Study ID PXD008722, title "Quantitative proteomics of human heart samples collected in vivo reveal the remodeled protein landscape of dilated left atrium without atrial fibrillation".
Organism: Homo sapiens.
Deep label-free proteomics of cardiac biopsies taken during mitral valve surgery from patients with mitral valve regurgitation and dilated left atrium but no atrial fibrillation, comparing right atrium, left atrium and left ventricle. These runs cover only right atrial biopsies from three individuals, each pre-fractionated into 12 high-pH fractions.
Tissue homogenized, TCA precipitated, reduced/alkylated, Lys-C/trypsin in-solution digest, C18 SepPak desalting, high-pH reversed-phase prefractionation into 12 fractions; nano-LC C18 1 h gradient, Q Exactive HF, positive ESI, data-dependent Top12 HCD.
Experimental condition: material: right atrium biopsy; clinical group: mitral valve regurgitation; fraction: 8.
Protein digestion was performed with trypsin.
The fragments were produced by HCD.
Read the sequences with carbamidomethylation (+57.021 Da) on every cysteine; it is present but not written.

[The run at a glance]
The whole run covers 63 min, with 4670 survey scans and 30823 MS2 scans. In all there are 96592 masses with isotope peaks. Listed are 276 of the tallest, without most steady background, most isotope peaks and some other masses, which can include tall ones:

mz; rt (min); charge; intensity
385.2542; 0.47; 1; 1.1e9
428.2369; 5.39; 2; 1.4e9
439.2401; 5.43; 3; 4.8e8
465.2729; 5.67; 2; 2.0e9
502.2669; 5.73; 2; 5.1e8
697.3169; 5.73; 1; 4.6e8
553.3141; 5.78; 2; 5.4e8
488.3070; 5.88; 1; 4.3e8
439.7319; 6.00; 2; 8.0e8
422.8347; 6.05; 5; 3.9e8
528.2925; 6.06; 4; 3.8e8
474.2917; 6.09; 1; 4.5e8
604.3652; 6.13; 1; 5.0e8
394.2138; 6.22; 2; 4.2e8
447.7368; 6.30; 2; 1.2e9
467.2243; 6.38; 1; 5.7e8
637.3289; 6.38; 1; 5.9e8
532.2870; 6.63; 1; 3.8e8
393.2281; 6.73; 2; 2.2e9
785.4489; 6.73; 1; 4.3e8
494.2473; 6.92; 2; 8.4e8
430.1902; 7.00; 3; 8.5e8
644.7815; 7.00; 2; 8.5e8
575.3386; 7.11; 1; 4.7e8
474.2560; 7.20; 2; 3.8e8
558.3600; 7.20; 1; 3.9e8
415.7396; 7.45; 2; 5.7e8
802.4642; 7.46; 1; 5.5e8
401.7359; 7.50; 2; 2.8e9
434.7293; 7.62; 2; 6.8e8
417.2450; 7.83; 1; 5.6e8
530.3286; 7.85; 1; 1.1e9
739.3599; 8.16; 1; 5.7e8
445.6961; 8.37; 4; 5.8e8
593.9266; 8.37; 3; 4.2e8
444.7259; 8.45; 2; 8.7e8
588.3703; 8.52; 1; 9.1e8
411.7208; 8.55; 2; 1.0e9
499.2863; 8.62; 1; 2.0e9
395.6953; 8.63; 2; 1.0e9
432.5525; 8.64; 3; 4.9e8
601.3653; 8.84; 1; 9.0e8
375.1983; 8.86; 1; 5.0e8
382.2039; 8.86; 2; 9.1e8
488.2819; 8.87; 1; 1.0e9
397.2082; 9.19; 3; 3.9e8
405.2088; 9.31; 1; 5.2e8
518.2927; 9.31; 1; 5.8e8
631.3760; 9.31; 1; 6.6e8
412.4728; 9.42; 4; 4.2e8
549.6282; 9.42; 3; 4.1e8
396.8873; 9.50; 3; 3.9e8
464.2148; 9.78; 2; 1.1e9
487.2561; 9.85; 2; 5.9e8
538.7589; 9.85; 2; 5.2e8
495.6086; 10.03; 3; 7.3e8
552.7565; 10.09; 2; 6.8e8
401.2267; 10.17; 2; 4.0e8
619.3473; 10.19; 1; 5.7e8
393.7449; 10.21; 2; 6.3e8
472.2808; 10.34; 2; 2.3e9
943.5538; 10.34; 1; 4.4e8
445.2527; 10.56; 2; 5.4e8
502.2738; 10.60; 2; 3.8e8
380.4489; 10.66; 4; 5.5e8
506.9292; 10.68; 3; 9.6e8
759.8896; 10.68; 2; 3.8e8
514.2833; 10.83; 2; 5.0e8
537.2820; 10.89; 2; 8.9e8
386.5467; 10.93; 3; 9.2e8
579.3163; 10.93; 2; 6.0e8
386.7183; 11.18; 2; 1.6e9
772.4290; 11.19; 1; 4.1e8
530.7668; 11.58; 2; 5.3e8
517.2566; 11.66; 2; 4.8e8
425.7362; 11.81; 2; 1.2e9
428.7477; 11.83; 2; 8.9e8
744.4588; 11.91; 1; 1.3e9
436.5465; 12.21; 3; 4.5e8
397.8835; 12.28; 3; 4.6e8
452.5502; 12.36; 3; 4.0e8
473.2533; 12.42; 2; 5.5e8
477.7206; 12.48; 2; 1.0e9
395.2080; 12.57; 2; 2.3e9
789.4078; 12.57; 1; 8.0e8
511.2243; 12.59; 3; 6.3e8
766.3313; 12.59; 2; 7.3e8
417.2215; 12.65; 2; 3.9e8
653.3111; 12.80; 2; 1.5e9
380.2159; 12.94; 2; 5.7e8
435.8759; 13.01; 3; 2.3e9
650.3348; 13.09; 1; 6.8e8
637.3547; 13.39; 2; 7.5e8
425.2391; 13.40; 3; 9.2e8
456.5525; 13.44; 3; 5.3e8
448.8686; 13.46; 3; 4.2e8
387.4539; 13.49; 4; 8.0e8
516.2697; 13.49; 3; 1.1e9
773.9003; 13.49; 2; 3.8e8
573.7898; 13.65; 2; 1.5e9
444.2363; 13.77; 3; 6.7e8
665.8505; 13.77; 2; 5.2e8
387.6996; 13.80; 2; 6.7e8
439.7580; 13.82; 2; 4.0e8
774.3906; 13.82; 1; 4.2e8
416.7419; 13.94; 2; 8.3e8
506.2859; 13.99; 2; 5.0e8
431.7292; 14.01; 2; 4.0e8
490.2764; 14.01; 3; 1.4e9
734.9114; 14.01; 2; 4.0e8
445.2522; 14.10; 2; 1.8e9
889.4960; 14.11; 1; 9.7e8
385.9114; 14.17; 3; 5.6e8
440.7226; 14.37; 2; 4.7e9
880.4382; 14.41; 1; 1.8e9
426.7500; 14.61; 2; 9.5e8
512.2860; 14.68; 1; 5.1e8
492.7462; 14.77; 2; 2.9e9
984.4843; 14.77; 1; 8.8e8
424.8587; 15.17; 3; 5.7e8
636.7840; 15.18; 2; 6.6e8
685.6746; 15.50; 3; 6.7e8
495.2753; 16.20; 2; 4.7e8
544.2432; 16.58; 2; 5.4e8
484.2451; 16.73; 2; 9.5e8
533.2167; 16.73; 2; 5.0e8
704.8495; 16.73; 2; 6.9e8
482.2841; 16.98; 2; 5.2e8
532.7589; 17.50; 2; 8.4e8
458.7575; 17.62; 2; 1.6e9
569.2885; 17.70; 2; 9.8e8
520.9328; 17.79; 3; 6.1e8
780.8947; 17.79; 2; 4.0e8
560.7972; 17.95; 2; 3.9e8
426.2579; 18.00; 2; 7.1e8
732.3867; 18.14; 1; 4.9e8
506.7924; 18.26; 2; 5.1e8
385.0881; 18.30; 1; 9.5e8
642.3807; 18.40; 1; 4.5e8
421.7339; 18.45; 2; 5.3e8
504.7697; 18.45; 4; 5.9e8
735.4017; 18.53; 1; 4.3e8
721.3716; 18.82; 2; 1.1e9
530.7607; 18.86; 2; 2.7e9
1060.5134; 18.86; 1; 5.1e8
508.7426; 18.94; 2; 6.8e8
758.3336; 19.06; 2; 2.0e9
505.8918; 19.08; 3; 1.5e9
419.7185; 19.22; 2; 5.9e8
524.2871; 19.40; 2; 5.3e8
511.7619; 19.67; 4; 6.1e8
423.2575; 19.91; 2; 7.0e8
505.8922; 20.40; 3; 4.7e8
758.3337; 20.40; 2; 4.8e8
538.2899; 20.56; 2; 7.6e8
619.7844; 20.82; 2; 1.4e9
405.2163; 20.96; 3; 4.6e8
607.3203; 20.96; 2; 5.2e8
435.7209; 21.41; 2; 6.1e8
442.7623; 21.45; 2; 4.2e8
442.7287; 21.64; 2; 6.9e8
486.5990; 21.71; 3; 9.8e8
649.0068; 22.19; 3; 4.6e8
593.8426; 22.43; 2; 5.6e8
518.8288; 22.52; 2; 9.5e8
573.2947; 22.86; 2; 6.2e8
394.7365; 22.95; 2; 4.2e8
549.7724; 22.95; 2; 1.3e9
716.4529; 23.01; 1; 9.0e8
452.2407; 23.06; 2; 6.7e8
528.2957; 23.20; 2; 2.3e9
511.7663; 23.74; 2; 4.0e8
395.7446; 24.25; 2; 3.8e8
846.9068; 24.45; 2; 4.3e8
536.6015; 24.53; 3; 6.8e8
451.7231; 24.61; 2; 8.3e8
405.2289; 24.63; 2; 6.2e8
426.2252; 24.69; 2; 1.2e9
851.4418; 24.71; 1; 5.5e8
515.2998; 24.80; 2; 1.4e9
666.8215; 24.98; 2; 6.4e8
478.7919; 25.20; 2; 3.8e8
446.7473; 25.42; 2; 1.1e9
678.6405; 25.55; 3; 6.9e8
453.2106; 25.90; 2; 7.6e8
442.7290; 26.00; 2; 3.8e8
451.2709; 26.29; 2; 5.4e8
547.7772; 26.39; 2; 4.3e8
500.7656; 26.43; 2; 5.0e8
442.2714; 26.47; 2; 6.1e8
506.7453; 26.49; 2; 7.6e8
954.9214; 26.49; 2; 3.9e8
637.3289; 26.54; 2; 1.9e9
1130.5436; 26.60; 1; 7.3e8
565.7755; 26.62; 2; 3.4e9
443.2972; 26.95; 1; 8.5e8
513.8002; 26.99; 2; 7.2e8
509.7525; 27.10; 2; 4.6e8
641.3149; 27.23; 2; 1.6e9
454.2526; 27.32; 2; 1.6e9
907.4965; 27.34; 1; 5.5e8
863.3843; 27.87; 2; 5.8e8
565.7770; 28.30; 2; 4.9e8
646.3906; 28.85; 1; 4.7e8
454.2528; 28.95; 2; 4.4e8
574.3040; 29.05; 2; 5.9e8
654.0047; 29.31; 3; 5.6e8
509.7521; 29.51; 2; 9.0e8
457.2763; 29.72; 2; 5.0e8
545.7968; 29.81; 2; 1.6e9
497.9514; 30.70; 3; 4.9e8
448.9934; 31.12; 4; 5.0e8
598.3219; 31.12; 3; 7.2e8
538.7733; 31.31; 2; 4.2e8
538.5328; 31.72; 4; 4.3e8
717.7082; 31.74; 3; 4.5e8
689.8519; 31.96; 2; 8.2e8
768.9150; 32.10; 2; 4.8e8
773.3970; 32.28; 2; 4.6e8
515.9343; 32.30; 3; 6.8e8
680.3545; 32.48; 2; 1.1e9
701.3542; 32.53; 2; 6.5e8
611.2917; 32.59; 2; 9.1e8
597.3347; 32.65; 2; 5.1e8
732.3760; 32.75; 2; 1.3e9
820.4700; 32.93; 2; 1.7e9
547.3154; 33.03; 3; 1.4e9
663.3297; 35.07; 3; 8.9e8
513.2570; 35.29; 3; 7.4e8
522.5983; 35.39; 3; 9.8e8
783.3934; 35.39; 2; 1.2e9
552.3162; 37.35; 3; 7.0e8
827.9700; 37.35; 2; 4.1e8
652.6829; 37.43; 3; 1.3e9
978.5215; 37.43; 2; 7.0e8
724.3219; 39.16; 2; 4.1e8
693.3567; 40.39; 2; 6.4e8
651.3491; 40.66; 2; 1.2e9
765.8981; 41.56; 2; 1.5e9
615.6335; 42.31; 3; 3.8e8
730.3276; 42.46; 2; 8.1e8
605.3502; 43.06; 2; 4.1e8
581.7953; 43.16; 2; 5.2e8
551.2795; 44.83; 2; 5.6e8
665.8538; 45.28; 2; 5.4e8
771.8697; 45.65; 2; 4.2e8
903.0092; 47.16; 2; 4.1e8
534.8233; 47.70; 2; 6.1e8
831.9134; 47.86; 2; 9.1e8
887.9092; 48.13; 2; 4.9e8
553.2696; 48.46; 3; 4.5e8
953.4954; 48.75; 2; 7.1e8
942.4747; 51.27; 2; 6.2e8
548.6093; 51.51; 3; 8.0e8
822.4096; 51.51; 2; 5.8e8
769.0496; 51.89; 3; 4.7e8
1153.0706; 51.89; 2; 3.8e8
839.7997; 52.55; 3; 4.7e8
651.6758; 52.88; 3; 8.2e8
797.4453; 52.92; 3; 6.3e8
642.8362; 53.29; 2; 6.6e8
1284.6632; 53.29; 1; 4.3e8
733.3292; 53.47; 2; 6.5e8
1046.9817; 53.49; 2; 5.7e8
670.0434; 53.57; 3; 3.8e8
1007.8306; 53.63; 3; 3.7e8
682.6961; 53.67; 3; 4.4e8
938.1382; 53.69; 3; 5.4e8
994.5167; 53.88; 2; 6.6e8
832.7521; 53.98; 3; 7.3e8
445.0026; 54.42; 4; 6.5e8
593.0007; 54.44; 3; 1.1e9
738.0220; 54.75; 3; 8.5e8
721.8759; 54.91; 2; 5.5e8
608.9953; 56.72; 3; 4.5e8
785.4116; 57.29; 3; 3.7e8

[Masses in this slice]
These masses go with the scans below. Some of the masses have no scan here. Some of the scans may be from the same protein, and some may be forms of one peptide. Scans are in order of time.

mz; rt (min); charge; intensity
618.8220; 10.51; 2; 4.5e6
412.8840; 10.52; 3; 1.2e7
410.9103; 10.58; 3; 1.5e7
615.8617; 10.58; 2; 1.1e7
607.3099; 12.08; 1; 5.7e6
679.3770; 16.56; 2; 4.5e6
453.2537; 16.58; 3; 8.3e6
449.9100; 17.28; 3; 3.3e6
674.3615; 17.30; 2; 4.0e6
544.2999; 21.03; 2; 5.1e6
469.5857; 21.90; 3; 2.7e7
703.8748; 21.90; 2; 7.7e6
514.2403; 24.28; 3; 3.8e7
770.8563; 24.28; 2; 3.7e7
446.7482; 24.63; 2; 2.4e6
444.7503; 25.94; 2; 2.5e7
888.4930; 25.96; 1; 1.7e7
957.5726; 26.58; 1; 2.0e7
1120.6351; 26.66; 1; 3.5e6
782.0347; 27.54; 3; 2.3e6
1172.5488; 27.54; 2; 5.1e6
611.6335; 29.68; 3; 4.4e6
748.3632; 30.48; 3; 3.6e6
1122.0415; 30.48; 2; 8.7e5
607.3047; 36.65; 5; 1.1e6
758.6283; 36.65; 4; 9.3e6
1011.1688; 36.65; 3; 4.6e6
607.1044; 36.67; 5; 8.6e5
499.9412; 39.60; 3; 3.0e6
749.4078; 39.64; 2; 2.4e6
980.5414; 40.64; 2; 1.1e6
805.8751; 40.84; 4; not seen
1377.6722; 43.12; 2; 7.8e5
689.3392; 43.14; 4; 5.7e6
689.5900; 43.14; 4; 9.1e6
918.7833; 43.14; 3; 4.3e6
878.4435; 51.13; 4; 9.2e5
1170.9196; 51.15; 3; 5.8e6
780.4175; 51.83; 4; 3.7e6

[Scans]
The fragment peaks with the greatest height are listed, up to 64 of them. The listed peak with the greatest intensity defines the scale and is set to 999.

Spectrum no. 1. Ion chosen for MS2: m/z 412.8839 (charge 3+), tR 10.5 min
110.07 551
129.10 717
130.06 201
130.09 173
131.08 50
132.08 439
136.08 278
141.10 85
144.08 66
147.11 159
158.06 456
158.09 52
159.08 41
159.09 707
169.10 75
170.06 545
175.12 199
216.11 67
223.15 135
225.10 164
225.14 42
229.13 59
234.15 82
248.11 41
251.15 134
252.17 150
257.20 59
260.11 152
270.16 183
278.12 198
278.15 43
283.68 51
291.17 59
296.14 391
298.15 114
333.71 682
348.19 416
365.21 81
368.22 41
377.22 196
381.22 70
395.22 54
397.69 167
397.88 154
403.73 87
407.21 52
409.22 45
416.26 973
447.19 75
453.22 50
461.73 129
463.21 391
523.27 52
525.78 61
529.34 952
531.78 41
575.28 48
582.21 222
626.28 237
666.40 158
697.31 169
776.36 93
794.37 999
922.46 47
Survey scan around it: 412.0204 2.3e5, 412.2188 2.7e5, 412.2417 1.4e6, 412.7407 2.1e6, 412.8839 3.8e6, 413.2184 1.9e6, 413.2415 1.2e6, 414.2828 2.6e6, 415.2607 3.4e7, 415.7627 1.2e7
Annotated peaks:
147.11,y1
234.15,y2
291.17,y3
348.19,y4
463.21,y5
626.28,y6
697.31,y7
794.37,y8
397.69,y8^2
922.46,y9
461.73,y9^2
525.78,y10^2
158.09,b2^2
129.10,y1-H2O
130.09,y1-NH3
776.36,y8-H2O
453.22,y9-NH3^2
298.15,b2-NH3
407.21,precursor-NH3^3
447.19,internal PAYD
136.08,Imm-Y
159.09,Imm-W
Assignment: WKKPAYDGGSK
Estimated confidence: high, 99%
Protein: Titin (TTN, Q8WZ42)
Probably mixed in: ASHLGLAR/2 at m/z 412.74, with b2 159.08, y1 175.12, b3 296.14, b4 409.22, y4 416.26, y5 529.34, y6 666.40

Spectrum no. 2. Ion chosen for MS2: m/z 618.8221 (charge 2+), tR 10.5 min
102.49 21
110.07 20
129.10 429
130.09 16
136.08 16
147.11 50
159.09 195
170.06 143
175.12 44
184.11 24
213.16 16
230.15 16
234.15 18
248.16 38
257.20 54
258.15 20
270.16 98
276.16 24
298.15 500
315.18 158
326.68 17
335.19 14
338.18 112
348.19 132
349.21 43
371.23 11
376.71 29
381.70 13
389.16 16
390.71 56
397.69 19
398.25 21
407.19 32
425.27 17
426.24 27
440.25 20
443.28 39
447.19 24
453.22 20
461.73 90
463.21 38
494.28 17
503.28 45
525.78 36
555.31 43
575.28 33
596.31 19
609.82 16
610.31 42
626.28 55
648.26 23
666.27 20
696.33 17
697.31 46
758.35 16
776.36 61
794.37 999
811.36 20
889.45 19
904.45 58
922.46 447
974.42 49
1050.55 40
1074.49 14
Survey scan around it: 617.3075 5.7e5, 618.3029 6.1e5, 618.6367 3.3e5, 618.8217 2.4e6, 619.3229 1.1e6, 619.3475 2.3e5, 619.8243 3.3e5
The same neutral mass as scan 1, at another charge and at about the same time. Shared peaks include that scan's y5, y6, y7, y8, y8^2, y9, y9^2 and y10^2.
Annotated peaks:
147.11,y1
234.15,y2
348.19,y4
463.21,y5
626.28,y6
697.31,y7
794.37,y8
397.69,y8^2
922.46,y9
461.73,y9^2
1050.55,y10
525.78,y10^2
315.18,b2
443.28,b3
889.45,b7
129.10,y1-H2O
130.09,y1-NH3
776.36,y8-H2O
904.45,y9-H2O
453.22,y9-NH3^2
298.15,b2-NH3
425.27,b3-H2O
426.24,b3-NH3
609.82,precursor-H2O^2
610.31,precursor-NH3^2
257.20,internal KK
447.19,internal PAYD
136.08,Imm-Y
159.09,Imm-W
Assignment: WKKPAYDGGSK
Estimated confidence: high, 99%
Protein: Titin (TTN, Q8WZ42)

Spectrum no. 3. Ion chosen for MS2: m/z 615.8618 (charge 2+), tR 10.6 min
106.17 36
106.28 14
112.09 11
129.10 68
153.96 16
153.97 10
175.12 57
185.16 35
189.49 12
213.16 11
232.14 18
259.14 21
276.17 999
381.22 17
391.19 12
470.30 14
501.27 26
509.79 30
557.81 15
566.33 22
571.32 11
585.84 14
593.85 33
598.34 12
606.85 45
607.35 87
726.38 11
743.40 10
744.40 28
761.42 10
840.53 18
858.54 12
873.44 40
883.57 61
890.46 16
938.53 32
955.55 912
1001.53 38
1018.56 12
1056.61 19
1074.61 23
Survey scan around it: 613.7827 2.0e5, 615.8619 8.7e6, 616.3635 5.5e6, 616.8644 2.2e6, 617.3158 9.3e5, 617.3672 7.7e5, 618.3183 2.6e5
Annotated peaks:
175.12,y1
276.17,y2
391.19,y3
761.42,y6
381.22,y6^2
890.46,y7
1018.56,y8
509.79,y8^2
566.33,y9^2
213.16,b2
470.30,b4
840.53,b7
955.55,b8
1056.61,b9
259.14,y2-NH3
744.40,y6-NH3
873.44,y7-NH3
1001.53,y8-NH3
501.27,y8-NH3^2
557.81,y9-NH3^2
938.53,b8-NH3
185.16,a2
606.85,precursor-H2O^2
607.35,precursor-NH3^2
112.09,Imm-R-NH3
Assignment: VLKETIRDTR
Estimated confidence: high, 99%
Protein: Titin (TTN, Q8WZ42)

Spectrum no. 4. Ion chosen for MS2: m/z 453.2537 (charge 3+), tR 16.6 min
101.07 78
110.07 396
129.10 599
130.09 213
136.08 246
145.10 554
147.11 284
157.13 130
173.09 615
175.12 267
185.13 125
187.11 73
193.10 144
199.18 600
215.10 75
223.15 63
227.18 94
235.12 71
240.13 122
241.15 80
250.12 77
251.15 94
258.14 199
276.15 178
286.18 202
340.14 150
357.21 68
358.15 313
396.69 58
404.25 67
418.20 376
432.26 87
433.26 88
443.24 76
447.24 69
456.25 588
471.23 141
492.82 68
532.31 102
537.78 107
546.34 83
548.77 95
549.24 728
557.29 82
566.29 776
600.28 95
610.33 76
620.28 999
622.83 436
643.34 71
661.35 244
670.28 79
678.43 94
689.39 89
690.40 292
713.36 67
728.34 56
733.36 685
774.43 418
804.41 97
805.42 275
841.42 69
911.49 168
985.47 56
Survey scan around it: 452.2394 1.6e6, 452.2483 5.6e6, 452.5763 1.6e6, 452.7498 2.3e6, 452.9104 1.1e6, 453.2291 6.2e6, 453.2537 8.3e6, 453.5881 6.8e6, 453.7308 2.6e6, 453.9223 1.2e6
Annotated peaks:
147.11,y1
276.15,y2
404.25,y3
532.31,y4
661.35,y5
774.43,y6
911.49,y7
456.25,y7^2
537.78,y8^2
566.29,y9^2
622.83,y10^2
227.18,b2
129.10,y1-H2O
130.09,y1-NH3
258.14,y2-H2O
643.34,y5-H2O
557.29,y9-H2O^2
199.18,a2
358.15,internal GYH
471.23,internal IGYH
101.07,Imm-Q
110.07,Imm-H
136.08,Imm-Y
Assignment: IIGYHLEQKEK
Estimated confidence: high, 99%
Protein: Titin (TTN, Q8WZ42)
Probably mixed in: TALAMGADR/2 at m/z 453.23, with b2 173.09, y1 175.12, b3 286.18, b4 357.21, y4 418.20, y5 549.24, y6 620.28, y7 733.36, y8 804.41

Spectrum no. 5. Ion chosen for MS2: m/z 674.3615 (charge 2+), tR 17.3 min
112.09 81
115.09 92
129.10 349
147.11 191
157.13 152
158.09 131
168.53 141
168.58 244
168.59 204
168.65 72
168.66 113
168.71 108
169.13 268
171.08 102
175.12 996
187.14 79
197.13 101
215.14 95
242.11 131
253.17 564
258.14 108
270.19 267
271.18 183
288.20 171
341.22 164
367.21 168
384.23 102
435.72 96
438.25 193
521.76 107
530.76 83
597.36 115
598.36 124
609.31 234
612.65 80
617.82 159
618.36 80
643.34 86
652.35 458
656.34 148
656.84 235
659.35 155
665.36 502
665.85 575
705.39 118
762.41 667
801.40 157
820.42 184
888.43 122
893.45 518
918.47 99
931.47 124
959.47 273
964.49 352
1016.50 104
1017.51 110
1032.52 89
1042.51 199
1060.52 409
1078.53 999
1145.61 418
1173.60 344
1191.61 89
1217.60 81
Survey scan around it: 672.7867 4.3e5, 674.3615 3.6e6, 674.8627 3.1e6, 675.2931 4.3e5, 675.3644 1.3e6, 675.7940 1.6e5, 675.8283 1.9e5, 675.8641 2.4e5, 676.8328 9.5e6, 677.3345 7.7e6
Annotated peaks:
175.12,y1
288.20,y2
618.36,y6
705.39,y7
762.41,y8
893.45,y9
964.49,y10
1078.53,y11
617.82,y12^2
270.19,b2
384.23,b3
643.34,b6
801.40,b8
888.43,b9
959.47,b10
1060.52,b11
530.76,b11^2
1173.60,b12
158.09,y1-NH3
271.18,y2-NH3
1217.60,y12-NH3
609.31,y12-NH3^2
253.17,b2-NH3
367.21,b3-NH3
438.25,b4-NH3
435.72,b9-H2O^2
1042.51,b11-H2O
521.76,b11-H2O^2
931.47,a10
1032.52,a11
1145.61,a12
665.36,precursor-H2O^2
665.85,precursor-NH3^2
187.14,internal TI-CO
197.13,internal TI-H2O
215.14,internal TI
112.09,Imm-R-NH3
Assignment: LRNAMGSASATIR
Estimated confidence: high, 99%
Protein: Titin (TTN, Q8WZ42)

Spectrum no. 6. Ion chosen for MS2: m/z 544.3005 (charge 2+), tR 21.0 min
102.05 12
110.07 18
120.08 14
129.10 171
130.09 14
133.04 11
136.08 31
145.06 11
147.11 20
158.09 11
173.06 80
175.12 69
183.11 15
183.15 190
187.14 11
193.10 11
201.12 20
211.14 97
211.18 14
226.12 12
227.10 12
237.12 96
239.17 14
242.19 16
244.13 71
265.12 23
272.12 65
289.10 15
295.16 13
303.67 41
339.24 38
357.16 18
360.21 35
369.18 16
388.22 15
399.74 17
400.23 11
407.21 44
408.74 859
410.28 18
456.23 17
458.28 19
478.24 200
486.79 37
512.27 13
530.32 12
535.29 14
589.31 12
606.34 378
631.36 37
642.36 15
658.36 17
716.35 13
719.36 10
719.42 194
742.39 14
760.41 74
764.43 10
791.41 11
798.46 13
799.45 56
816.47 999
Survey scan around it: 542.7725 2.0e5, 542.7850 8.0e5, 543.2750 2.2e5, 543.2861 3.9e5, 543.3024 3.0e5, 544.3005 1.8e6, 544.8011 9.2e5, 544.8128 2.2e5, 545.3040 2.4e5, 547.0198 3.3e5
Annotated peaks:
175.12,y1
407.21,y3
478.24,y4
606.34,y5
303.67,y5^2
719.42,y6
360.21,y6^2
816.47,y7
408.74,y7^2
458.28,y8^2
486.79,y9^2
173.06,b2
272.12,b3
369.18,b4
158.09,y1-NH3
589.31,y5-NH3
295.16,y5-NH3^2
798.46,y7-H2O
799.45,y7-NH3
399.74,y7-H2O^2
400.23,y7-NH3^2
764.43,b8-H2O
145.06,a2
244.13,a3
535.29,precursor-H2O^2
183.15,internal PL-CO
211.14,internal PL
242.19,internal LK
339.24,internal PLK
410.28,internal PLKA
642.36,internal PLKATM
Assignment: DGVPLKATMR
Estimated confidence: high, 99%
Protein: Titin (TTN, Q8WZ42)

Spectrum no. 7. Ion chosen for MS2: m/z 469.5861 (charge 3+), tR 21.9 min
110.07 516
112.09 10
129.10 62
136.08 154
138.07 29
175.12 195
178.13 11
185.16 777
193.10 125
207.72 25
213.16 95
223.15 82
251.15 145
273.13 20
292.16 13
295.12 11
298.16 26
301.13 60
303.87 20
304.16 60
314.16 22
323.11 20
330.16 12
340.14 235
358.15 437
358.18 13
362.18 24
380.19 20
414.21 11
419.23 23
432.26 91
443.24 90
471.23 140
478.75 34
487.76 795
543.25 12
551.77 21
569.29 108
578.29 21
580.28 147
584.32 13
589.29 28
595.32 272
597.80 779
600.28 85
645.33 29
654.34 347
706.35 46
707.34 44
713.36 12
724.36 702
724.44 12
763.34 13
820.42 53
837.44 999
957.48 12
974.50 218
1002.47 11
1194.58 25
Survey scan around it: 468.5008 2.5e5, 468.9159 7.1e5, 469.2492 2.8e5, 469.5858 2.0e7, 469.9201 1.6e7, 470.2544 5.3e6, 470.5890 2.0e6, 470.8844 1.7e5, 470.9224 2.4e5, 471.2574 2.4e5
Annotated peaks:
175.12,y1
304.16,y2
432.26,y3
595.32,y4
298.16,y4^2
724.36,y5
837.44,y6
419.23,y6^2
974.50,y7
487.76,y7^2
569.29,y8^2
1194.58,y9
597.80,y9^2
654.34,y10^2
213.16,b2
578.29,y4-NH3
706.35,y5-H2O
707.34,y5-NH3
820.42,y6-NH3
478.75,y7-H2O^2
589.29,y9-NH3^2
645.33,y10-H2O^2
957.48,b8-H2O
185.16,a2
223.15,internal HL-CO
251.15,internal HL
273.13,internal YH-CO
292.16,internal YK
301.13,internal YH
358.15,internal GYH
362.18,internal HLE-H2O
380.19,internal HLE
414.21,internal YHL
471.23,internal IGYH
543.25,internal YHLE
110.07,Imm-H
112.09,Imm-R-NH3
136.08,Imm-Y
Assignment: VIGYHLEYKER
Estimated confidence: high, 99%
Protein: Titin (TTN, Q8WZ42)

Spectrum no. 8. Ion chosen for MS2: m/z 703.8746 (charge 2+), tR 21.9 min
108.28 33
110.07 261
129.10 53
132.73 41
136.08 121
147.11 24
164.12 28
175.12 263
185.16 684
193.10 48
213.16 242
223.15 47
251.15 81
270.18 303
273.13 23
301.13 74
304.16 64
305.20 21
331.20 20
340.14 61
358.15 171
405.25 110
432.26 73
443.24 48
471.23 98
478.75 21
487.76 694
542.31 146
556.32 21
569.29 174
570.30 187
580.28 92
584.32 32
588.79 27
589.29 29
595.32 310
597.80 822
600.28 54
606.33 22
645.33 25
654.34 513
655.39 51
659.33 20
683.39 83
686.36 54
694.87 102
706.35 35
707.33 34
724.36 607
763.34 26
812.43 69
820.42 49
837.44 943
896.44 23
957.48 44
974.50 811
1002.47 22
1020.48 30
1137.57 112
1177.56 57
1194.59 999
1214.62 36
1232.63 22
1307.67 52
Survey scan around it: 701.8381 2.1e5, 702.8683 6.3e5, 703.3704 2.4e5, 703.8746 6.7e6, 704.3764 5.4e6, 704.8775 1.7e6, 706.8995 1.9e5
Same neutral mass as scan 7, in a different charge state and at about the same time. Shared peaks include scan 7's y5, y6, y7, y7^2, y8^2, y9, y9^2 and y10^2.
Annotated peaks:
175.12,y1
304.16,y2
432.26,y3
595.32,y4
724.36,y5
837.44,y6
974.50,y7
487.76,y7^2
1137.57,y8
569.29,y8^2
1194.59,y9
597.80,y9^2
1307.67,y10
654.34,y10^2
213.16,b2
270.18,b3
570.30,b5
683.39,b6
812.43,b7
1232.63,b10
706.35,y5-H2O
707.33,y5-NH3
820.42,y6-NH3
478.75,y7-H2O^2
1177.56,y9-NH3
588.79,y9-H2O^2
589.29,y9-NH3^2
645.33,y10-H2O^2
957.48,b8-H2O
1214.62,b10-H2O
185.16,a2
542.31,a5
655.39,a6
694.87,precursor-H2O^2
223.15,internal HL-CO
251.15,internal HL
273.13,internal YH-CO
301.13,internal YH
358.15,internal GYH
471.23,internal IGYH
110.07,Imm-H
136.08,Imm-Y
Assignment: VIGYHLEYKER
Estimated confidence: high, 99%
Protein: Titin (TTN, Q8WZ42)

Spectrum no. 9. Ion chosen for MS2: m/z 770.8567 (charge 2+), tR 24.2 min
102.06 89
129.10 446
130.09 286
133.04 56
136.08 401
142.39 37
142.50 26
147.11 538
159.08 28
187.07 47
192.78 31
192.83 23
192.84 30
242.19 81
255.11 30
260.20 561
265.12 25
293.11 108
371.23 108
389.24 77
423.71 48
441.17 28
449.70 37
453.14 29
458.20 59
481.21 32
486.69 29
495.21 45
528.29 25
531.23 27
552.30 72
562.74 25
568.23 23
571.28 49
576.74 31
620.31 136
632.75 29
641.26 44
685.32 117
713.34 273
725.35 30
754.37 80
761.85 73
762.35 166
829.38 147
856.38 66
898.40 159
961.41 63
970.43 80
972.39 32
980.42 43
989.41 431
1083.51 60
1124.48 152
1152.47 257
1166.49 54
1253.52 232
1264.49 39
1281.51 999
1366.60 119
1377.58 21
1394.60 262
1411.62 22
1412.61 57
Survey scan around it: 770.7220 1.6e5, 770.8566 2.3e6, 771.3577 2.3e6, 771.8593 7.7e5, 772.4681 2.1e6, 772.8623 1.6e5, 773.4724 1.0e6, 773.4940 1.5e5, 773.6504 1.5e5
Annotated peaks:
147.11,y1
260.20,y2
389.24,y3
552.30,y4
856.38,y7
970.43,y8
1083.51,y9
620.31,y10^2
713.34,y12^2
187.07,b2
458.20,b4
571.28,b5
685.32,b6
829.38,b8
989.41,b9
495.21,b9^2
1152.47,b10
576.74,b10^2
1281.51,b11
641.26,b11^2
1394.60,b12
129.10,y1-H2O
130.09,y1-NH3
242.19,y2-H2O
371.23,y3-H2O
441.17,b4-NH3
972.39,b9-NH3
486.69,b9-NH3^2
568.23,b10-NH3^2
1264.49,b11-NH3
632.75,b11-NH3^2
1377.58,b12-NH3
159.08,a2
961.41,a9
1124.48,a10
1253.52,a11
1366.60,a12
761.85,precursor-H2O^2
762.35,precursor-NH3^2
265.12,internal YE-CO
293.11,internal YE
453.14,internal CYE
102.06,Imm-E
133.04,Imm-C(cam)
136.08,Imm-Y
Assignment: DADRLNSGCYELK
Estimated confidence: high, 99%
Protein: Titin (TTN, Q8WZ42)

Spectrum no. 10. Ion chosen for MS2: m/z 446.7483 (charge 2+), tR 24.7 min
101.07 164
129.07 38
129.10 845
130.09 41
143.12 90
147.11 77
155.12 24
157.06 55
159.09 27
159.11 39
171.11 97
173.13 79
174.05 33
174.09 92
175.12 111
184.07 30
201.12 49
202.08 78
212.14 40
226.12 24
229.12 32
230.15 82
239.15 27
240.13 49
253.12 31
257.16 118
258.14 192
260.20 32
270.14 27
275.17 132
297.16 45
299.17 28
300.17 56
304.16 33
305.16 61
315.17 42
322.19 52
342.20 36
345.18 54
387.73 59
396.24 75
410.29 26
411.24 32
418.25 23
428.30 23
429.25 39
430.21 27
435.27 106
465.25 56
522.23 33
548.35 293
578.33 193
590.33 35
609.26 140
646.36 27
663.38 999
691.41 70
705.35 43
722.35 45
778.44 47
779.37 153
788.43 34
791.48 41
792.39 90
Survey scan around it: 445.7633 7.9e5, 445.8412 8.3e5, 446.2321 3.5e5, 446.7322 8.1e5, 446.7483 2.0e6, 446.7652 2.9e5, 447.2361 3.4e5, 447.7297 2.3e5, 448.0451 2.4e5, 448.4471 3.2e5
Annotated peaks:
147.11,y1
275.17,y2
465.25,y3
578.33,y4
691.41,y5
778.44,y6
202.08,b2
315.17,b3
129.10,y1-H2O
130.09,y1-NH3
257.16,y2-H2O
258.14,y2-NH3
184.07,b2-H2O
297.16,b3-H2O
174.09,a2
101.07,Imm-Q
159.09,Imm-W
Assignment: NSILW[Trp->Kynurenin]QK
Estimated confidence: fairly high, 90%
Protein: Titin (TTN, Q8WZ42)

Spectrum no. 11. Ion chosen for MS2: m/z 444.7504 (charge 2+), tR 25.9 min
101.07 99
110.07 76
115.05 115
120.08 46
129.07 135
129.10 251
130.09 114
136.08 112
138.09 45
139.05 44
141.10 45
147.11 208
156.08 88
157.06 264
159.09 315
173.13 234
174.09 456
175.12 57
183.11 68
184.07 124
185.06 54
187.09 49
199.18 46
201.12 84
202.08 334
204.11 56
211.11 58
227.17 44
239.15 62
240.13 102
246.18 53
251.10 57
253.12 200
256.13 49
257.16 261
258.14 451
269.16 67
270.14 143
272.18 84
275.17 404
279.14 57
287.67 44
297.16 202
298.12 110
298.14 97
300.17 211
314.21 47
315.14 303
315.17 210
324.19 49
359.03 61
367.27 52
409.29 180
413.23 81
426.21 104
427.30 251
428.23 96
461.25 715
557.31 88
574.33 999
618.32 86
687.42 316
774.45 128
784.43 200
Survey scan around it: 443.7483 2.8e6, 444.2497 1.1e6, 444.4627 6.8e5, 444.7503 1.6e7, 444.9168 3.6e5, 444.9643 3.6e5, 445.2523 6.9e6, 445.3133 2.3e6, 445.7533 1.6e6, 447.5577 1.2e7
Against scan 10, the neutral mass is about 4.00 Da lighter. Shared peaks include scan 10's b2, b3, y1 and y2. Moved by the same mass: that scan's y3 to 461.25, y4 to 574.33, y5 to 687.42, y6 to 774.45.
Annotated peaks:
147.11,y1
275.17,y2
461.25,y3
574.33,y4
287.67,y4^2
687.42,y5
774.45,y6
202.08,b2
315.17,b3
129.10,y1-H2O
130.09,y1-NH3
257.16,y2-H2O
258.14,y2-NH3
557.31,y4-NH3
184.07,b2-H2O
185.06,b2-NH3
297.16,b3-H2O
298.14,b3-NH3
174.09,a2
173.13,internal SI-CO
183.11,internal SI-H2O
199.18,internal IL-CO
201.12,internal SI
227.17,internal IL
272.18,internal LW-CO
300.17,internal LW
314.21,internal SIL
315.14,internal WQ
428.23,internal LWQ
101.07,Imm-Q
159.09,Imm-W
Assignment: NSILWQK
Estimated confidence: high, 99%
Protein: Titin (TTN, Q8WZ42)

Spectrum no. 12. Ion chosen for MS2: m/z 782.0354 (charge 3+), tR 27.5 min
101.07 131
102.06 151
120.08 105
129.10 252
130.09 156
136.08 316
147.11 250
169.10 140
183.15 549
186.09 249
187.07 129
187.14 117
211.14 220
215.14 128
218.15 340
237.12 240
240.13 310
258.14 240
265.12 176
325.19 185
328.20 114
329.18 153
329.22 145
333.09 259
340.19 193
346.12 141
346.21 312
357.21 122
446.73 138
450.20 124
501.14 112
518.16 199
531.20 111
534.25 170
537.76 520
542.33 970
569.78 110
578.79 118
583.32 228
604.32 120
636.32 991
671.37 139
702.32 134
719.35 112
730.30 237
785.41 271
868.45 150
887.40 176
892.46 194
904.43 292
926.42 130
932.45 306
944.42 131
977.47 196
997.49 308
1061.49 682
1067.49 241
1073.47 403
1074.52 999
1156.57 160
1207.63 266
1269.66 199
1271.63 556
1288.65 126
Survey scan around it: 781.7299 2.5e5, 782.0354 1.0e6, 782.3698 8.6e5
Annotated peaks:
147.11,y1
218.15,y2
346.21,y3
542.33,y5
671.37,y6
785.41,y7
932.45,y8
1061.49,y9
1271.63,y11
636.32,y11^2
258.14,b3
357.21,b4
702.32,b7
887.40,b9
944.42,b10
1073.47,b11
129.10,y1-H2O
130.09,y1-NH3
328.20,y3-H2O
329.18,y3-NH3
868.45,y8-CH4SO
997.49,y9-CH4SO
1156.57,y10-H2O
578.79,y10-H2O^2
1207.63,y11-CH4SO
604.32,y11-CH4SO^2
169.10,b2-H2O
240.13,b3-H2O
926.42,b10-H2O
329.22,a4
183.15,internal PI-CO
186.09,internal GQ
187.07,internal GE
211.14,internal PI
325.19,internal PVQ
340.19,internal EPI
346.12,internal NCA
730.30,internal PIEM[Oxidation]NE
101.07,Imm-Q
102.06,Imm-E
Assignment: VSAVNCAGQGEPIEM[Oxidation]NEPVQAK
Estimated confidence: high, 99%
Protein: Titin (TTN, Q8WZ42)

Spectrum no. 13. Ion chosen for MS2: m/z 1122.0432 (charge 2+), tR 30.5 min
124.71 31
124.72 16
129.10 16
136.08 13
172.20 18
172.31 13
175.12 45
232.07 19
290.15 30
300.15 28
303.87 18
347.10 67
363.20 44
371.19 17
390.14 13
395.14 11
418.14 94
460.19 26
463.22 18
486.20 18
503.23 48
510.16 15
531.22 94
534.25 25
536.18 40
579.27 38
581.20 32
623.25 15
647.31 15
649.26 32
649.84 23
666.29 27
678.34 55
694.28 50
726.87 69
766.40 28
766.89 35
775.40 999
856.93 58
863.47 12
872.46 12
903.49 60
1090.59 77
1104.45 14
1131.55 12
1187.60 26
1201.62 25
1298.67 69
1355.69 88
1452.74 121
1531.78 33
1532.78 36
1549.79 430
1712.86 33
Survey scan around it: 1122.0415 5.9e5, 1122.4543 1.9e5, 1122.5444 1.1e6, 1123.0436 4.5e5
Annotated peaks:
175.12,y1
363.20,y3
579.27,y5
678.34,y6
903.49,y8
1201.62,y11
1298.67,y12
649.84,y12^2
1355.69,y13
1452.74,y14
726.87,y14^2
1549.79,y15
775.40,y15^2
1712.86,y16
856.93,y16^2
232.07,b2
347.10,b3
418.14,b4
531.22,b5
694.28,b6
1531.78,y15-H2O
1532.78,y15-NH3
766.40,y15-H2O^2
766.89,y15-NH3^2
390.14,a4
503.23,a5
666.29,a6
300.15,internal DAL
460.19,internal CDAL
463.22,internal DALY
136.08,Imm-Y
Assignment: ACDALYPPGPPSNPKVTDTSR
Estimated confidence: high, 99%
Protein: Titin (TTN, Q8WZ42)

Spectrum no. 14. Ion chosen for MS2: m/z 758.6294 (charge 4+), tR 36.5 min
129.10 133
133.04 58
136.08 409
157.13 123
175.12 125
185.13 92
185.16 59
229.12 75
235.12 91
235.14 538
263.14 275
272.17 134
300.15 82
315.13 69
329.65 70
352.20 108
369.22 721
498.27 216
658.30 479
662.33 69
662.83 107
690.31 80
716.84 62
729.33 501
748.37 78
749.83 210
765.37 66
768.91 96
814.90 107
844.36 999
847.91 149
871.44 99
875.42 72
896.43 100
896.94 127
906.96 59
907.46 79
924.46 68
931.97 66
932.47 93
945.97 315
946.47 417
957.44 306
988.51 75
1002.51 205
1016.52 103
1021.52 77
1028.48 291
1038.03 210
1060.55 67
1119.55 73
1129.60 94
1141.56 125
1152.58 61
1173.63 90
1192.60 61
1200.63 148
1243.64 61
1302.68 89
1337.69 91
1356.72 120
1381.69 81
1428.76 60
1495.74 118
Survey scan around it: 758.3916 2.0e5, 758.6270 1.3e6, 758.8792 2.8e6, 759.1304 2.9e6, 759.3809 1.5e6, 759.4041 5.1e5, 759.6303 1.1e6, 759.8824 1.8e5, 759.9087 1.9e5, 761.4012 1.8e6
Annotated peaks:
175.12,y1
272.17,y2
369.22,y3
498.27,y4
658.30,y5
329.65,y5^2
729.33,y6
844.36,y7
957.44,y8
1028.48,y9
1141.56,y10
1337.69,y12
1192.60,y23^2
263.14,b2
875.42,b9
1381.69,b14
847.91,b17^2
896.43,b18^2
945.97,b19^2
1002.51,b20^2
1038.03,b21^2
352.20,y3-NH3
235.14,a2
157.13,internal LA-CO
185.13,internal LA
229.12,internal ID
235.12,internal HP
300.15,internal AID
315.13,internal AEN
133.04,Imm-C(cam)
136.08,Imm-Y
896.94,b18^2 M+1
946.47,b19^2 M+1
Assignment: VYAENAAGVGKPSHPSEPVLAIDACEPPR
Estimated confidence: high, 99%
Protein: Titin (TTN, Q8WZ42)

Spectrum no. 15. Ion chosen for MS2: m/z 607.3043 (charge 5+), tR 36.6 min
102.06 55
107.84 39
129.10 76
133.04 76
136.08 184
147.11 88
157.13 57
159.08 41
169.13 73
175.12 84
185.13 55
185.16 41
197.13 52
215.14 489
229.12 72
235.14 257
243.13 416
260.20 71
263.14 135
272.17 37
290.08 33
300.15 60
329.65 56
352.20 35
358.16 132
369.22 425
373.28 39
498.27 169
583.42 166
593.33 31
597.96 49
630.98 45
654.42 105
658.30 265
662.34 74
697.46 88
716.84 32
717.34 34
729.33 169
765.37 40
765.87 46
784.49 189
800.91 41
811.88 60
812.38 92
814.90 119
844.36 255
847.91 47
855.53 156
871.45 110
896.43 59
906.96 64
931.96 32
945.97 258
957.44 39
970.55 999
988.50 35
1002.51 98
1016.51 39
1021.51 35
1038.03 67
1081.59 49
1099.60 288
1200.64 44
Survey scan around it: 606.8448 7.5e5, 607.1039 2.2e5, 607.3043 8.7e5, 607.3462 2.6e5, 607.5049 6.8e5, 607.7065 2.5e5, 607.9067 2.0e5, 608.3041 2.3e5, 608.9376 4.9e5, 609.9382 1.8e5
Annotated peaks:
175.12,y1
272.17,y2
369.22,y3
498.27,y4
658.30,y5
329.65,y5^2
729.33,y6
844.36,y7
957.44,y8
263.14,b2
847.91,b17^2
896.43,b18^2
597.96,b18^3
945.97,b19^2
630.98,b19^3
1002.51,b20^2
1038.03,b21^2
352.20,y3-NH3
235.14,a2
300.15,internal AID
102.06,Imm-E
133.04,Imm-C(cam)
136.08,Imm-Y
Assignment: VYAENAAGVGKPSHPSEPVLAIDACEPPR selected as M+1
Estimated confidence: fairly high, 90%
Protein: Titin (TTN, Q8WZ42)

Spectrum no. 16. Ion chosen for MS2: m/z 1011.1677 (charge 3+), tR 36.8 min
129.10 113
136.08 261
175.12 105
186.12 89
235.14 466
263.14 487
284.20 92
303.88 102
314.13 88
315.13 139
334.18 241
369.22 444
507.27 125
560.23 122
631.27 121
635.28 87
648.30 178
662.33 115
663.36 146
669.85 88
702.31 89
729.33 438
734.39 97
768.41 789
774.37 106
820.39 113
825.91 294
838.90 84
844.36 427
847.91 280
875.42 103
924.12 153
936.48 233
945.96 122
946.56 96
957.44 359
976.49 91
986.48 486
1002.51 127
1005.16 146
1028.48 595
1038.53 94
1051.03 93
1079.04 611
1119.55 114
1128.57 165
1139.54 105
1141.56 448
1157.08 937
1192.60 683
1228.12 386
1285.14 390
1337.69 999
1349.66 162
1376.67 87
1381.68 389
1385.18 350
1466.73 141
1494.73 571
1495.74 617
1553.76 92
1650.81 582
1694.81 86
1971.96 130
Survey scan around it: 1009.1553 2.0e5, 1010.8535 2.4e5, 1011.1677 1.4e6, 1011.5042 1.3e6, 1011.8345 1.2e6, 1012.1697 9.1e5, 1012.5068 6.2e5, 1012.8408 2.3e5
Same neutral mass as scan 14, in a different charge state and at about the same time. Shared peaks include that scan's y3, y6, y7, y8, y9, y10, y12 and y23^2.
Annotated peaks:
175.12,y1
369.22,y3
729.33,y6
844.36,y7
957.44,y8
1028.48,y9
1141.56,y10
1337.69,y12
1466.73,y13
1553.76,y14
1650.81,y15
825.91,y15^2
1971.96,y18
986.48,y18^2
1079.04,y20^2
1128.57,y21^2
1157.08,y22^2
1192.60,y23^2
1228.12,y24^2
1285.14,y25^2
1349.66,y26^2
1385.18,y27^2
263.14,b2
334.18,b3
648.30,b6
875.42,b9
1381.68,b14
1694.81,b17
847.91,b17^2
945.96,b19^2
1002.51,b20^2
1376.67,y27-NH3^2
560.23,b5-NH3
631.27,b6-NH3
702.31,b7-NH3
838.90,b17-H2O^2
235.14,a2
1005.16,precursor-H2O^3
186.12,internal GK
284.20,internal VLA
314.13,internal PSE
315.13,internal AEN
635.28,internal PSHPSE
136.08,Imm-Y
Assignment: VYAENAAGVGKPSHPSEPVLAIDACEPPR
Estimated confidence: high, 99%
Protein: Titin (TTN, Q8WZ42)

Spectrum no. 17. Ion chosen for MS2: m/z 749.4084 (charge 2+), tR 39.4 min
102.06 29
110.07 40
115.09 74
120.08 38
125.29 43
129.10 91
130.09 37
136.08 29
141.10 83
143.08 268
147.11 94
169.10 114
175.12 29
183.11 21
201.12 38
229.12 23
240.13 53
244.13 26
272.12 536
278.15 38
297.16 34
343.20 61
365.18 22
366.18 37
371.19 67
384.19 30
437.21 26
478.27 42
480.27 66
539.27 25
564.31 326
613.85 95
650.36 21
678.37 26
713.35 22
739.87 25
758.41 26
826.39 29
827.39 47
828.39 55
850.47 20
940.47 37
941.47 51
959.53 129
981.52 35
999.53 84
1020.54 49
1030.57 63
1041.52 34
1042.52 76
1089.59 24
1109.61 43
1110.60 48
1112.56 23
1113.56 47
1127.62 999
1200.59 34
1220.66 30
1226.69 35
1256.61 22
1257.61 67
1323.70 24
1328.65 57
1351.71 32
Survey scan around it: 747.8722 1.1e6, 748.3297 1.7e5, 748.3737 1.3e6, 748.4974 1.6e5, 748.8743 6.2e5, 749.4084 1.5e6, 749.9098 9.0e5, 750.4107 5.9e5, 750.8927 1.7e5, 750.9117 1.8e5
Annotated peaks:
147.11,y1
278.15,y2
365.18,y3
478.27,y4
959.53,y8
480.27,y8^2
1030.57,y9
1127.62,y10
564.31,y10^2
1226.69,y11
613.85,y11^2
678.37,y12^2
143.08,b2
272.12,b3
371.19,b4
1020.54,b10
1220.66,b12
1351.71,b13
129.10,y1-H2O
130.09,y1-NH3
1109.61,y10-H2O
1110.60,y10-NH3
115.09,a2
244.13,a3
343.20,a4
1323.70,a13
141.10,internal PA-CO
169.10,internal PA
183.11,internal LS-H2O
201.12,internal LS
229.12,internal EV
650.36,internal PAPIRD
102.06,Imm-E
Assignment: AAEVPAPIRDLSMK
Estimated confidence: high, 99%
Protein: Titin (TTN, Q8WZ42)

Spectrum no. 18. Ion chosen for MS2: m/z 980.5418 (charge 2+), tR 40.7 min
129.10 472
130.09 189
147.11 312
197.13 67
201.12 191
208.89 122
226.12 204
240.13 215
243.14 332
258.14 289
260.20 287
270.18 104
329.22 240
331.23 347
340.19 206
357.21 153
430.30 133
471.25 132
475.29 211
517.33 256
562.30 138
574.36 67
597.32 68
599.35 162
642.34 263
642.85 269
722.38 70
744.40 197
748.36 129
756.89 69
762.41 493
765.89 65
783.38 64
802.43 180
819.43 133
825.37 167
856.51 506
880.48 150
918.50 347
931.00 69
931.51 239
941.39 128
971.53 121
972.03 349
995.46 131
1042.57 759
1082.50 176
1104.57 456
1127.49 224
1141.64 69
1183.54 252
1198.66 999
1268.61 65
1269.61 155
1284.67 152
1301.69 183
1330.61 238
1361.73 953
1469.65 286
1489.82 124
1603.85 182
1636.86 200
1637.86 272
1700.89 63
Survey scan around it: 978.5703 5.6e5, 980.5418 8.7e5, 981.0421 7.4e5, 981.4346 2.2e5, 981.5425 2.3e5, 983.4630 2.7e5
Annotated peaks:
147.11,y1
260.20,y2
331.23,y3
430.30,y4
517.33,y5
856.51,y8
1042.57,y10
1141.64,y11
1198.66,y12
1361.73,y13
1489.82,y14
1603.85,y15
802.43,y15^2
880.48,y17^2
931.00,y18^2
201.12,b2
258.14,b3
357.21,b4
471.25,b5
599.35,b6
762.41,b7
819.43,b8
918.50,b9
1104.57,b11
722.38,b14^2
765.89,b15^2
1700.89,b17
129.10,y1-H2O
130.09,y1-NH3
240.13,b3-H2O
744.40,b7-H2O
756.89,b15-H2O^2
329.22,a4
971.53,precursor-H2O^2
972.03,precursor-NH3^2
243.14,internal NK
340.19,internal EPL
597.32,internal PLESVA
Assignment: VTGVNKYGVGEPLESVAIK
Estimated confidence: high, 99%
Protein: Titin (TTN, Q8WZ42)

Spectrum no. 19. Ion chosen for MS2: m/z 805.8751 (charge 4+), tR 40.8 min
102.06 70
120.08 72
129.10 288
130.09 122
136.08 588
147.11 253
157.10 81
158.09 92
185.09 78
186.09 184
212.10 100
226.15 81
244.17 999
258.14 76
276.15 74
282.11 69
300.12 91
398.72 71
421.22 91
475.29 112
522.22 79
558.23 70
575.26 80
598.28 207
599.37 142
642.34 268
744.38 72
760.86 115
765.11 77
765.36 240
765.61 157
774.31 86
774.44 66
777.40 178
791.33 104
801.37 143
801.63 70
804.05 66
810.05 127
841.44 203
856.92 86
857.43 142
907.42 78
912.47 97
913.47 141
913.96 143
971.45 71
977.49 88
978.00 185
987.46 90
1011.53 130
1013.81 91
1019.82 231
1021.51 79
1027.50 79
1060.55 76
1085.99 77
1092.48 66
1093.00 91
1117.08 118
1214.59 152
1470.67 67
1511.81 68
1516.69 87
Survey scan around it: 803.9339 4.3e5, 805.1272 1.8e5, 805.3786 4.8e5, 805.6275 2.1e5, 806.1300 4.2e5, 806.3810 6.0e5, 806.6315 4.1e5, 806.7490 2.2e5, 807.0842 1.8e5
Annotated peaks:
147.11,y1
244.17,y2
744.38,y7
841.44,y8
421.22,y8^2
912.47,y9
1027.50,y10
856.92,y16^2
913.47,y17^2
977.49,y19^2
186.09,b2
575.26,b6
791.33,b8
129.10,y1-H2O
130.09,y1-NH3
226.15,y2-H2O
558.23,b6-NH3
774.31,b8-NH3
158.09,a2
282.11,internal PSD-H2O
300.12,internal PSD
598.28,internal PNASLD
102.06,Imm-E
120.08,Imm-F
857.43,y16^2 M+1
978.00,y19^2 M+1
Assignment: NAAGNFSEPSDSSGAITARDEIDAPNASLDPK selected as M+3
Estimated confidence: medium, 65%
Other contenders: NAAGN[Deamidated]FSEPSDSSGAITARDEIDAPNASLDPK selected as M+2 (very low, 20%)
Protein: Titin (TTN, Q8WZ42)

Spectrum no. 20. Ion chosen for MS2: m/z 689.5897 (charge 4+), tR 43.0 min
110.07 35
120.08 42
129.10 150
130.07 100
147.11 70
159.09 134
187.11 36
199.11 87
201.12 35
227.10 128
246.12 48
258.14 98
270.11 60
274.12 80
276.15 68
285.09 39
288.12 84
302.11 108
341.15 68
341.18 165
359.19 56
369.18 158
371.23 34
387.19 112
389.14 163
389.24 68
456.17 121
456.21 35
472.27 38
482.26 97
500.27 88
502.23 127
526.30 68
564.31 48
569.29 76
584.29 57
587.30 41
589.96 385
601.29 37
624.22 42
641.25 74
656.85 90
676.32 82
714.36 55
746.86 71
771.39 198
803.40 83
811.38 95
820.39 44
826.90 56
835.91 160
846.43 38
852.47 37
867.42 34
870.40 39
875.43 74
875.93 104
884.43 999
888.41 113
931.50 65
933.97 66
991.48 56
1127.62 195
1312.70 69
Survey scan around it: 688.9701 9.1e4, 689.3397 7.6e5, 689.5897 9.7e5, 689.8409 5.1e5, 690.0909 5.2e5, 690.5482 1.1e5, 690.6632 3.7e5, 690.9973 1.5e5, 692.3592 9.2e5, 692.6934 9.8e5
Annotated peaks:
147.11,y1
276.15,y2
389.24,y3
526.30,y4
803.40,y6
931.50,y7
1127.62,y9
564.31,y9^2
1312.70,y12
656.85,y12^2
714.36,y13^2
771.39,y14^2
835.91,y15^2
884.43,y16^2
589.96,y16^3
933.97,y17^2
991.48,y18^2
288.12,b3
387.19,b4
500.27,b5
587.30,b6
888.41,b8
129.10,y1-H2O
258.14,y2-H2O
371.23,y3-H2O
826.90,y15-H2O^2
875.43,y16-H2O^2
875.93,y16-NH3^2
270.11,b3-H2O
369.18,b4-H2O
482.26,b5-H2O
569.29,b6-H2O
870.40,b8-H2O
359.19,a4
472.27,a5
199.11,internal PE-CO
201.12,internal LS
227.10,internal PE
246.12,internal SW-CO
274.12,internal SW
302.11,internal WD
341.15,internal PEN
389.14,internal SWD
456.17,internal PEND
502.23,internal LSWD
110.07,Imm-H
159.09,Imm-W
Assignment: ESAVLSWDVPENDGGAPVKNYHIEK selected as M+1
Estimated confidence: high, 99%
Protein: Titin (TTN, Q8WZ42)

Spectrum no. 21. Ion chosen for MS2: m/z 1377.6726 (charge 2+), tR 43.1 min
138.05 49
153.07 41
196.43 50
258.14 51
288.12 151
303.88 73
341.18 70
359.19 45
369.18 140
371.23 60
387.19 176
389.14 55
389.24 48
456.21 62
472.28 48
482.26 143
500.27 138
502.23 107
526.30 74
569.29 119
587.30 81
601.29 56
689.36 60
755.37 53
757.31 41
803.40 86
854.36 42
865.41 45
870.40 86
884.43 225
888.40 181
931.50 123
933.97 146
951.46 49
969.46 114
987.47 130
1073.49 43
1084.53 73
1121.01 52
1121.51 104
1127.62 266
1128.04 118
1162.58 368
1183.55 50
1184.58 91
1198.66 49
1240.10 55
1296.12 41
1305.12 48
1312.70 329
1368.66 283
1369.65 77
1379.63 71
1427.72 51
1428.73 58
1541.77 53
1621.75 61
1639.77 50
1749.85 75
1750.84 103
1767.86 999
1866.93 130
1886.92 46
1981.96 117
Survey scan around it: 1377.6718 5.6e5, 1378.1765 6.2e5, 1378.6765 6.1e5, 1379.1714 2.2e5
Annotated peaks:
389.24,y3
526.30,y4
689.36,y5
803.40,y6
931.50,y7
1127.62,y9
1198.66,y10
1312.70,y12
1427.72,y13
1541.77,y14
1767.86,y16
884.43,y16^2
1866.93,y17
933.97,y17^2
1981.96,y18
1128.04,y20^2
1184.58,y21^2
288.12,b3
387.19,b4
500.27,b5
587.30,b6
888.40,b8
987.47,b9
1084.53,b10
1183.55,b22^2
1240.10,b23^2
258.14,y2-H2O
371.23,y3-H2O
1749.85,y16-H2O
1750.84,y16-NH3
369.18,b4-H2O
482.26,b5-H2O
569.29,b6-H2O
755.37,b7-H2O
870.40,b8-H2O
969.46,b9-H2O
359.19,a4
472.28,a5
1368.66,precursor-H2O^2
389.14,internal SWD
502.23,internal LSWD
1428.73,y13 M+1
Assignment: ESAVLSWDVPENDGGAPVKNYHIEK
Estimated confidence: high, 99%
Protein: Titin (TTN, Q8WZ42)

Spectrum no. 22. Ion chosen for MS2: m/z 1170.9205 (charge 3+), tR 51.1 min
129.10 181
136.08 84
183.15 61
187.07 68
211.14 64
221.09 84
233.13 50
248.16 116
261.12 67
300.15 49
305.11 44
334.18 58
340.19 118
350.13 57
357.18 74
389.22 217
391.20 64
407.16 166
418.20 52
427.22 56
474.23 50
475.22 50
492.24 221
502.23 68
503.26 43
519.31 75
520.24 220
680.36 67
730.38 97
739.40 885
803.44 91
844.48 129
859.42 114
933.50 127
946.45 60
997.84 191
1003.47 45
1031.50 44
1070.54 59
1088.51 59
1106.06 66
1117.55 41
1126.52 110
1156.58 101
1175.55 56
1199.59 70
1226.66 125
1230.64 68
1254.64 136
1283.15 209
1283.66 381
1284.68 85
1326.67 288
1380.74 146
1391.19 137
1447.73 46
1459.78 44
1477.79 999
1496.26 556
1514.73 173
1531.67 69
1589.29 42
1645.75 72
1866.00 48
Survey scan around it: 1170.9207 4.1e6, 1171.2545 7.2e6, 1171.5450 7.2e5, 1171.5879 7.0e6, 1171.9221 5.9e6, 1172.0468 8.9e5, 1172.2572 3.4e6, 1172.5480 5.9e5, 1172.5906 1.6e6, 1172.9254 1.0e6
Annotated peaks:
248.16,y2
519.31,y5
844.48,y8
1226.66,y12
1380.74,y14
1477.79,y15
739.40,y15^2
803.44,y16^2
1866.00,y18
933.50,y18^2
1070.54,y20^2
1106.06,y21^2
1156.58,y22^2
1254.64,y24^2
1283.15,y25^2
1326.67,y26^2
1391.19,y27^2
1447.73,y28^2
1496.26,y29^2
1589.29,y31^2
221.09,b2
334.18,b3
391.20,b4
520.24,b5
730.38,b7
859.42,b8
946.45,b9
1003.47,b10
1199.59,b12
1645.75,b16
129.10,y1-H2O
1459.78,y15-H2O
502.23,b5-H2O
492.24,a5
183.15,internal PL-CO
187.07,internal GE
211.14,internal PL
233.13,internal PY-CO
261.12,internal PY
300.15,internal IGE
340.19,internal EPL
357.18,internal GIGE
389.22,internal PYK
427.22,internal PLES
503.26,internal NPYK
136.08,Imm-Y
1283.66,y25^2 M+1
Assignment: YGIGEPLESGPVTACNPYKPPGPPSTPEVSAITK
Estimated confidence: high, 99%
Protein: Titin (TTN, Q8WZ42)

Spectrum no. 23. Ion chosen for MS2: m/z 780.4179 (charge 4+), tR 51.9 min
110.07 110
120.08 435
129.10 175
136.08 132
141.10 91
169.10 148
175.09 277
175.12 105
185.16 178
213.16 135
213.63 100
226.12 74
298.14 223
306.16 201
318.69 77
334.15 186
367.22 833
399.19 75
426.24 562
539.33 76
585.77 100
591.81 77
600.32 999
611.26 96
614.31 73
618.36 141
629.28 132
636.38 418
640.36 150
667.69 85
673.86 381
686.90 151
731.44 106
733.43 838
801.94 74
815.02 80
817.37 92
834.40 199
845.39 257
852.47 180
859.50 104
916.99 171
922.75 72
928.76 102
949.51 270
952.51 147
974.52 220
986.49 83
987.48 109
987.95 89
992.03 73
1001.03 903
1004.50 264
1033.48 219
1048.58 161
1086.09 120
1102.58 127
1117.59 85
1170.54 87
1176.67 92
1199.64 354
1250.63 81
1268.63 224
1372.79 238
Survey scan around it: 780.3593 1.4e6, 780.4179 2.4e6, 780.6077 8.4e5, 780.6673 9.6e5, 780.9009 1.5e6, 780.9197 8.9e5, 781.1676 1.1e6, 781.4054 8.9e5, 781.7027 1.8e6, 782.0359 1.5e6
Annotated peaks:
175.12,y1
426.24,y4
213.63,y4^2
539.33,y5
636.38,y6
318.69,y6^2
733.43,y7
367.22,y7^2
949.51,y9
1048.58,y10
1176.67,y11
1372.79,y13
686.90,y13^2
801.94,y15^2
852.47,y16^2
916.99,y17^2
952.51,y18^2
1001.03,y19^2
667.69,y19^3
1086.09,y21^2
213.16,b2
614.31,b6
834.40,b8
1004.50,b10
1117.59,b11
992.03,y19-H2O^2
817.37,b8-NH3
986.49,b10-H2O
987.48,b10-NH3
185.16,a2
141.10,internal PA-CO
169.10,internal PA
298.14,internal PAE
399.19,internal PAET
629.28,internal PAETTE
640.36,internal PVKVSE
136.08,Imm-Y
Assignment: VLASNEYGIGLPAETTEPVKVSEPPLPPGR selected as M+1
Estimated confidence: high, 99%
Protein: Titin (TTN, Q8WZ42)

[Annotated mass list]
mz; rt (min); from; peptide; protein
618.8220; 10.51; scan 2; WKKPAYDGGSK; TTN
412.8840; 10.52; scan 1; WKKPAYDGGSK; TTN
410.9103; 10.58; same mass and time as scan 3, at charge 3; VLKETIRDTR; TTN
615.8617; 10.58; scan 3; VLKETIRDTR; TTN
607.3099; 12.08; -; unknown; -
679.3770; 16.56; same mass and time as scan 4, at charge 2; IIGYHLEQKEK; TTN
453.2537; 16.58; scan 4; IIGYHLEQKEK; TTN
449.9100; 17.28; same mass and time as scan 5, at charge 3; LRNAMGSASATIR; TTN
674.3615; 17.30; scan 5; LRNAMGSASATIR; TTN
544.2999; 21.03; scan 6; DGVPLKATMR; TTN
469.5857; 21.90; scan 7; VIGYHLEYKER; TTN
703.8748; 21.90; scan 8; VIGYHLEYKER; TTN
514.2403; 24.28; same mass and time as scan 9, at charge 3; DADRLNSGCYELK; TTN
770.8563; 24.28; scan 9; DADRLNSGCYELK; TTN
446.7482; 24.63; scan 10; NSILW[Trp->Kynurenin]QK; TTN
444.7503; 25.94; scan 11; NSILWQK; TTN
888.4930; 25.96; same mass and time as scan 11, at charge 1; NSILWQK; TTN
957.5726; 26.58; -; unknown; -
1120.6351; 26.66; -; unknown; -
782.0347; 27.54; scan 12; VSAVNCAGQGEPIEM[Oxidation]NEPVQAK; TTN
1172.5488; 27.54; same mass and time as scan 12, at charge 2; VSAVNCAGQGEPIEM[Oxidation]NEPVQAK; TTN
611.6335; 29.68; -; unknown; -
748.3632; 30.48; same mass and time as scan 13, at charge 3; ACDALYPPGPPSNPKVTDTSR; TTN
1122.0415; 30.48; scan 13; ACDALYPPGPPSNPKVTDTSR; TTN
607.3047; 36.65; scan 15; VYAENAAGVGKPSHPSEPVLAIDACEPPR selected as M+1; TTN
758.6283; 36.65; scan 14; VYAENAAGVGKPSHPSEPVLAIDACEPPR; TTN
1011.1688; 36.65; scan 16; VYAENAAGVGKPSHPSEPVLAIDACEPPR; TTN
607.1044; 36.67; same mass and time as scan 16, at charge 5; VYAENAAGVGKPSHPSEPVLAIDACEPPR; TTN
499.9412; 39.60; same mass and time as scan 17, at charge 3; AAEVPAPIRDLSMK; TTN
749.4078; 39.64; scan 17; AAEVPAPIRDLSMK; TTN
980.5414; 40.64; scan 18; VTGVNKYGVGEPLESVAIK; TTN
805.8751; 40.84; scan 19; NAAGNFSEPSDSSGAITARDEIDAPNASLDPK selected as M+3 (uncertain); TTN
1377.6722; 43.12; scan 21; ESAVLSWDVPENDGGAPVKNYHIEK; TTN
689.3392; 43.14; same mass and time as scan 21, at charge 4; ESAVLSWDVPENDGGAPVKNYHIEK; TTN
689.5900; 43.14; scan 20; ESAVLSWDVPENDGGAPVKNYHIEK selected as M+1; TTN
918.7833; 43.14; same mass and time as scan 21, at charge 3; ESAVLSWDVPENDGGAPVKNYHIEK; TTN
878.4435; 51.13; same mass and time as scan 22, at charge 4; YGIGEPLESGPVTACNPYKPPGPPSTPEVSAITK; TTN
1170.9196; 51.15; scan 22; YGIGEPLESGPVTACNPYKPPGPPSTPEVSAITK; TTN
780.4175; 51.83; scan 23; VLASNEYGIGLPAETTEPVKVSEPPLPPGR selected as M+1; TTN

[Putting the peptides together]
- Scans 1, 2, 3, 4, 5, 6, 7, 8, 9, 10, 11, 12, 13, 14, 15, 16, 17, 18, 19, 20, 21, 22 and 23: 17 peptides of Titin (TTN, Q8WZ42). These scans cover residues 25463-25473, 25550-25560, 25608-25639, 25809-25842, 25923-25943, 26199-26228, 26545-26555, 26884-26902, 27219-27243, 27440-27449, 27639-27645, 27671-27699, 27861-27886, 28042-28051, 28169-28190 and 28386-28399 of its 34350 residues.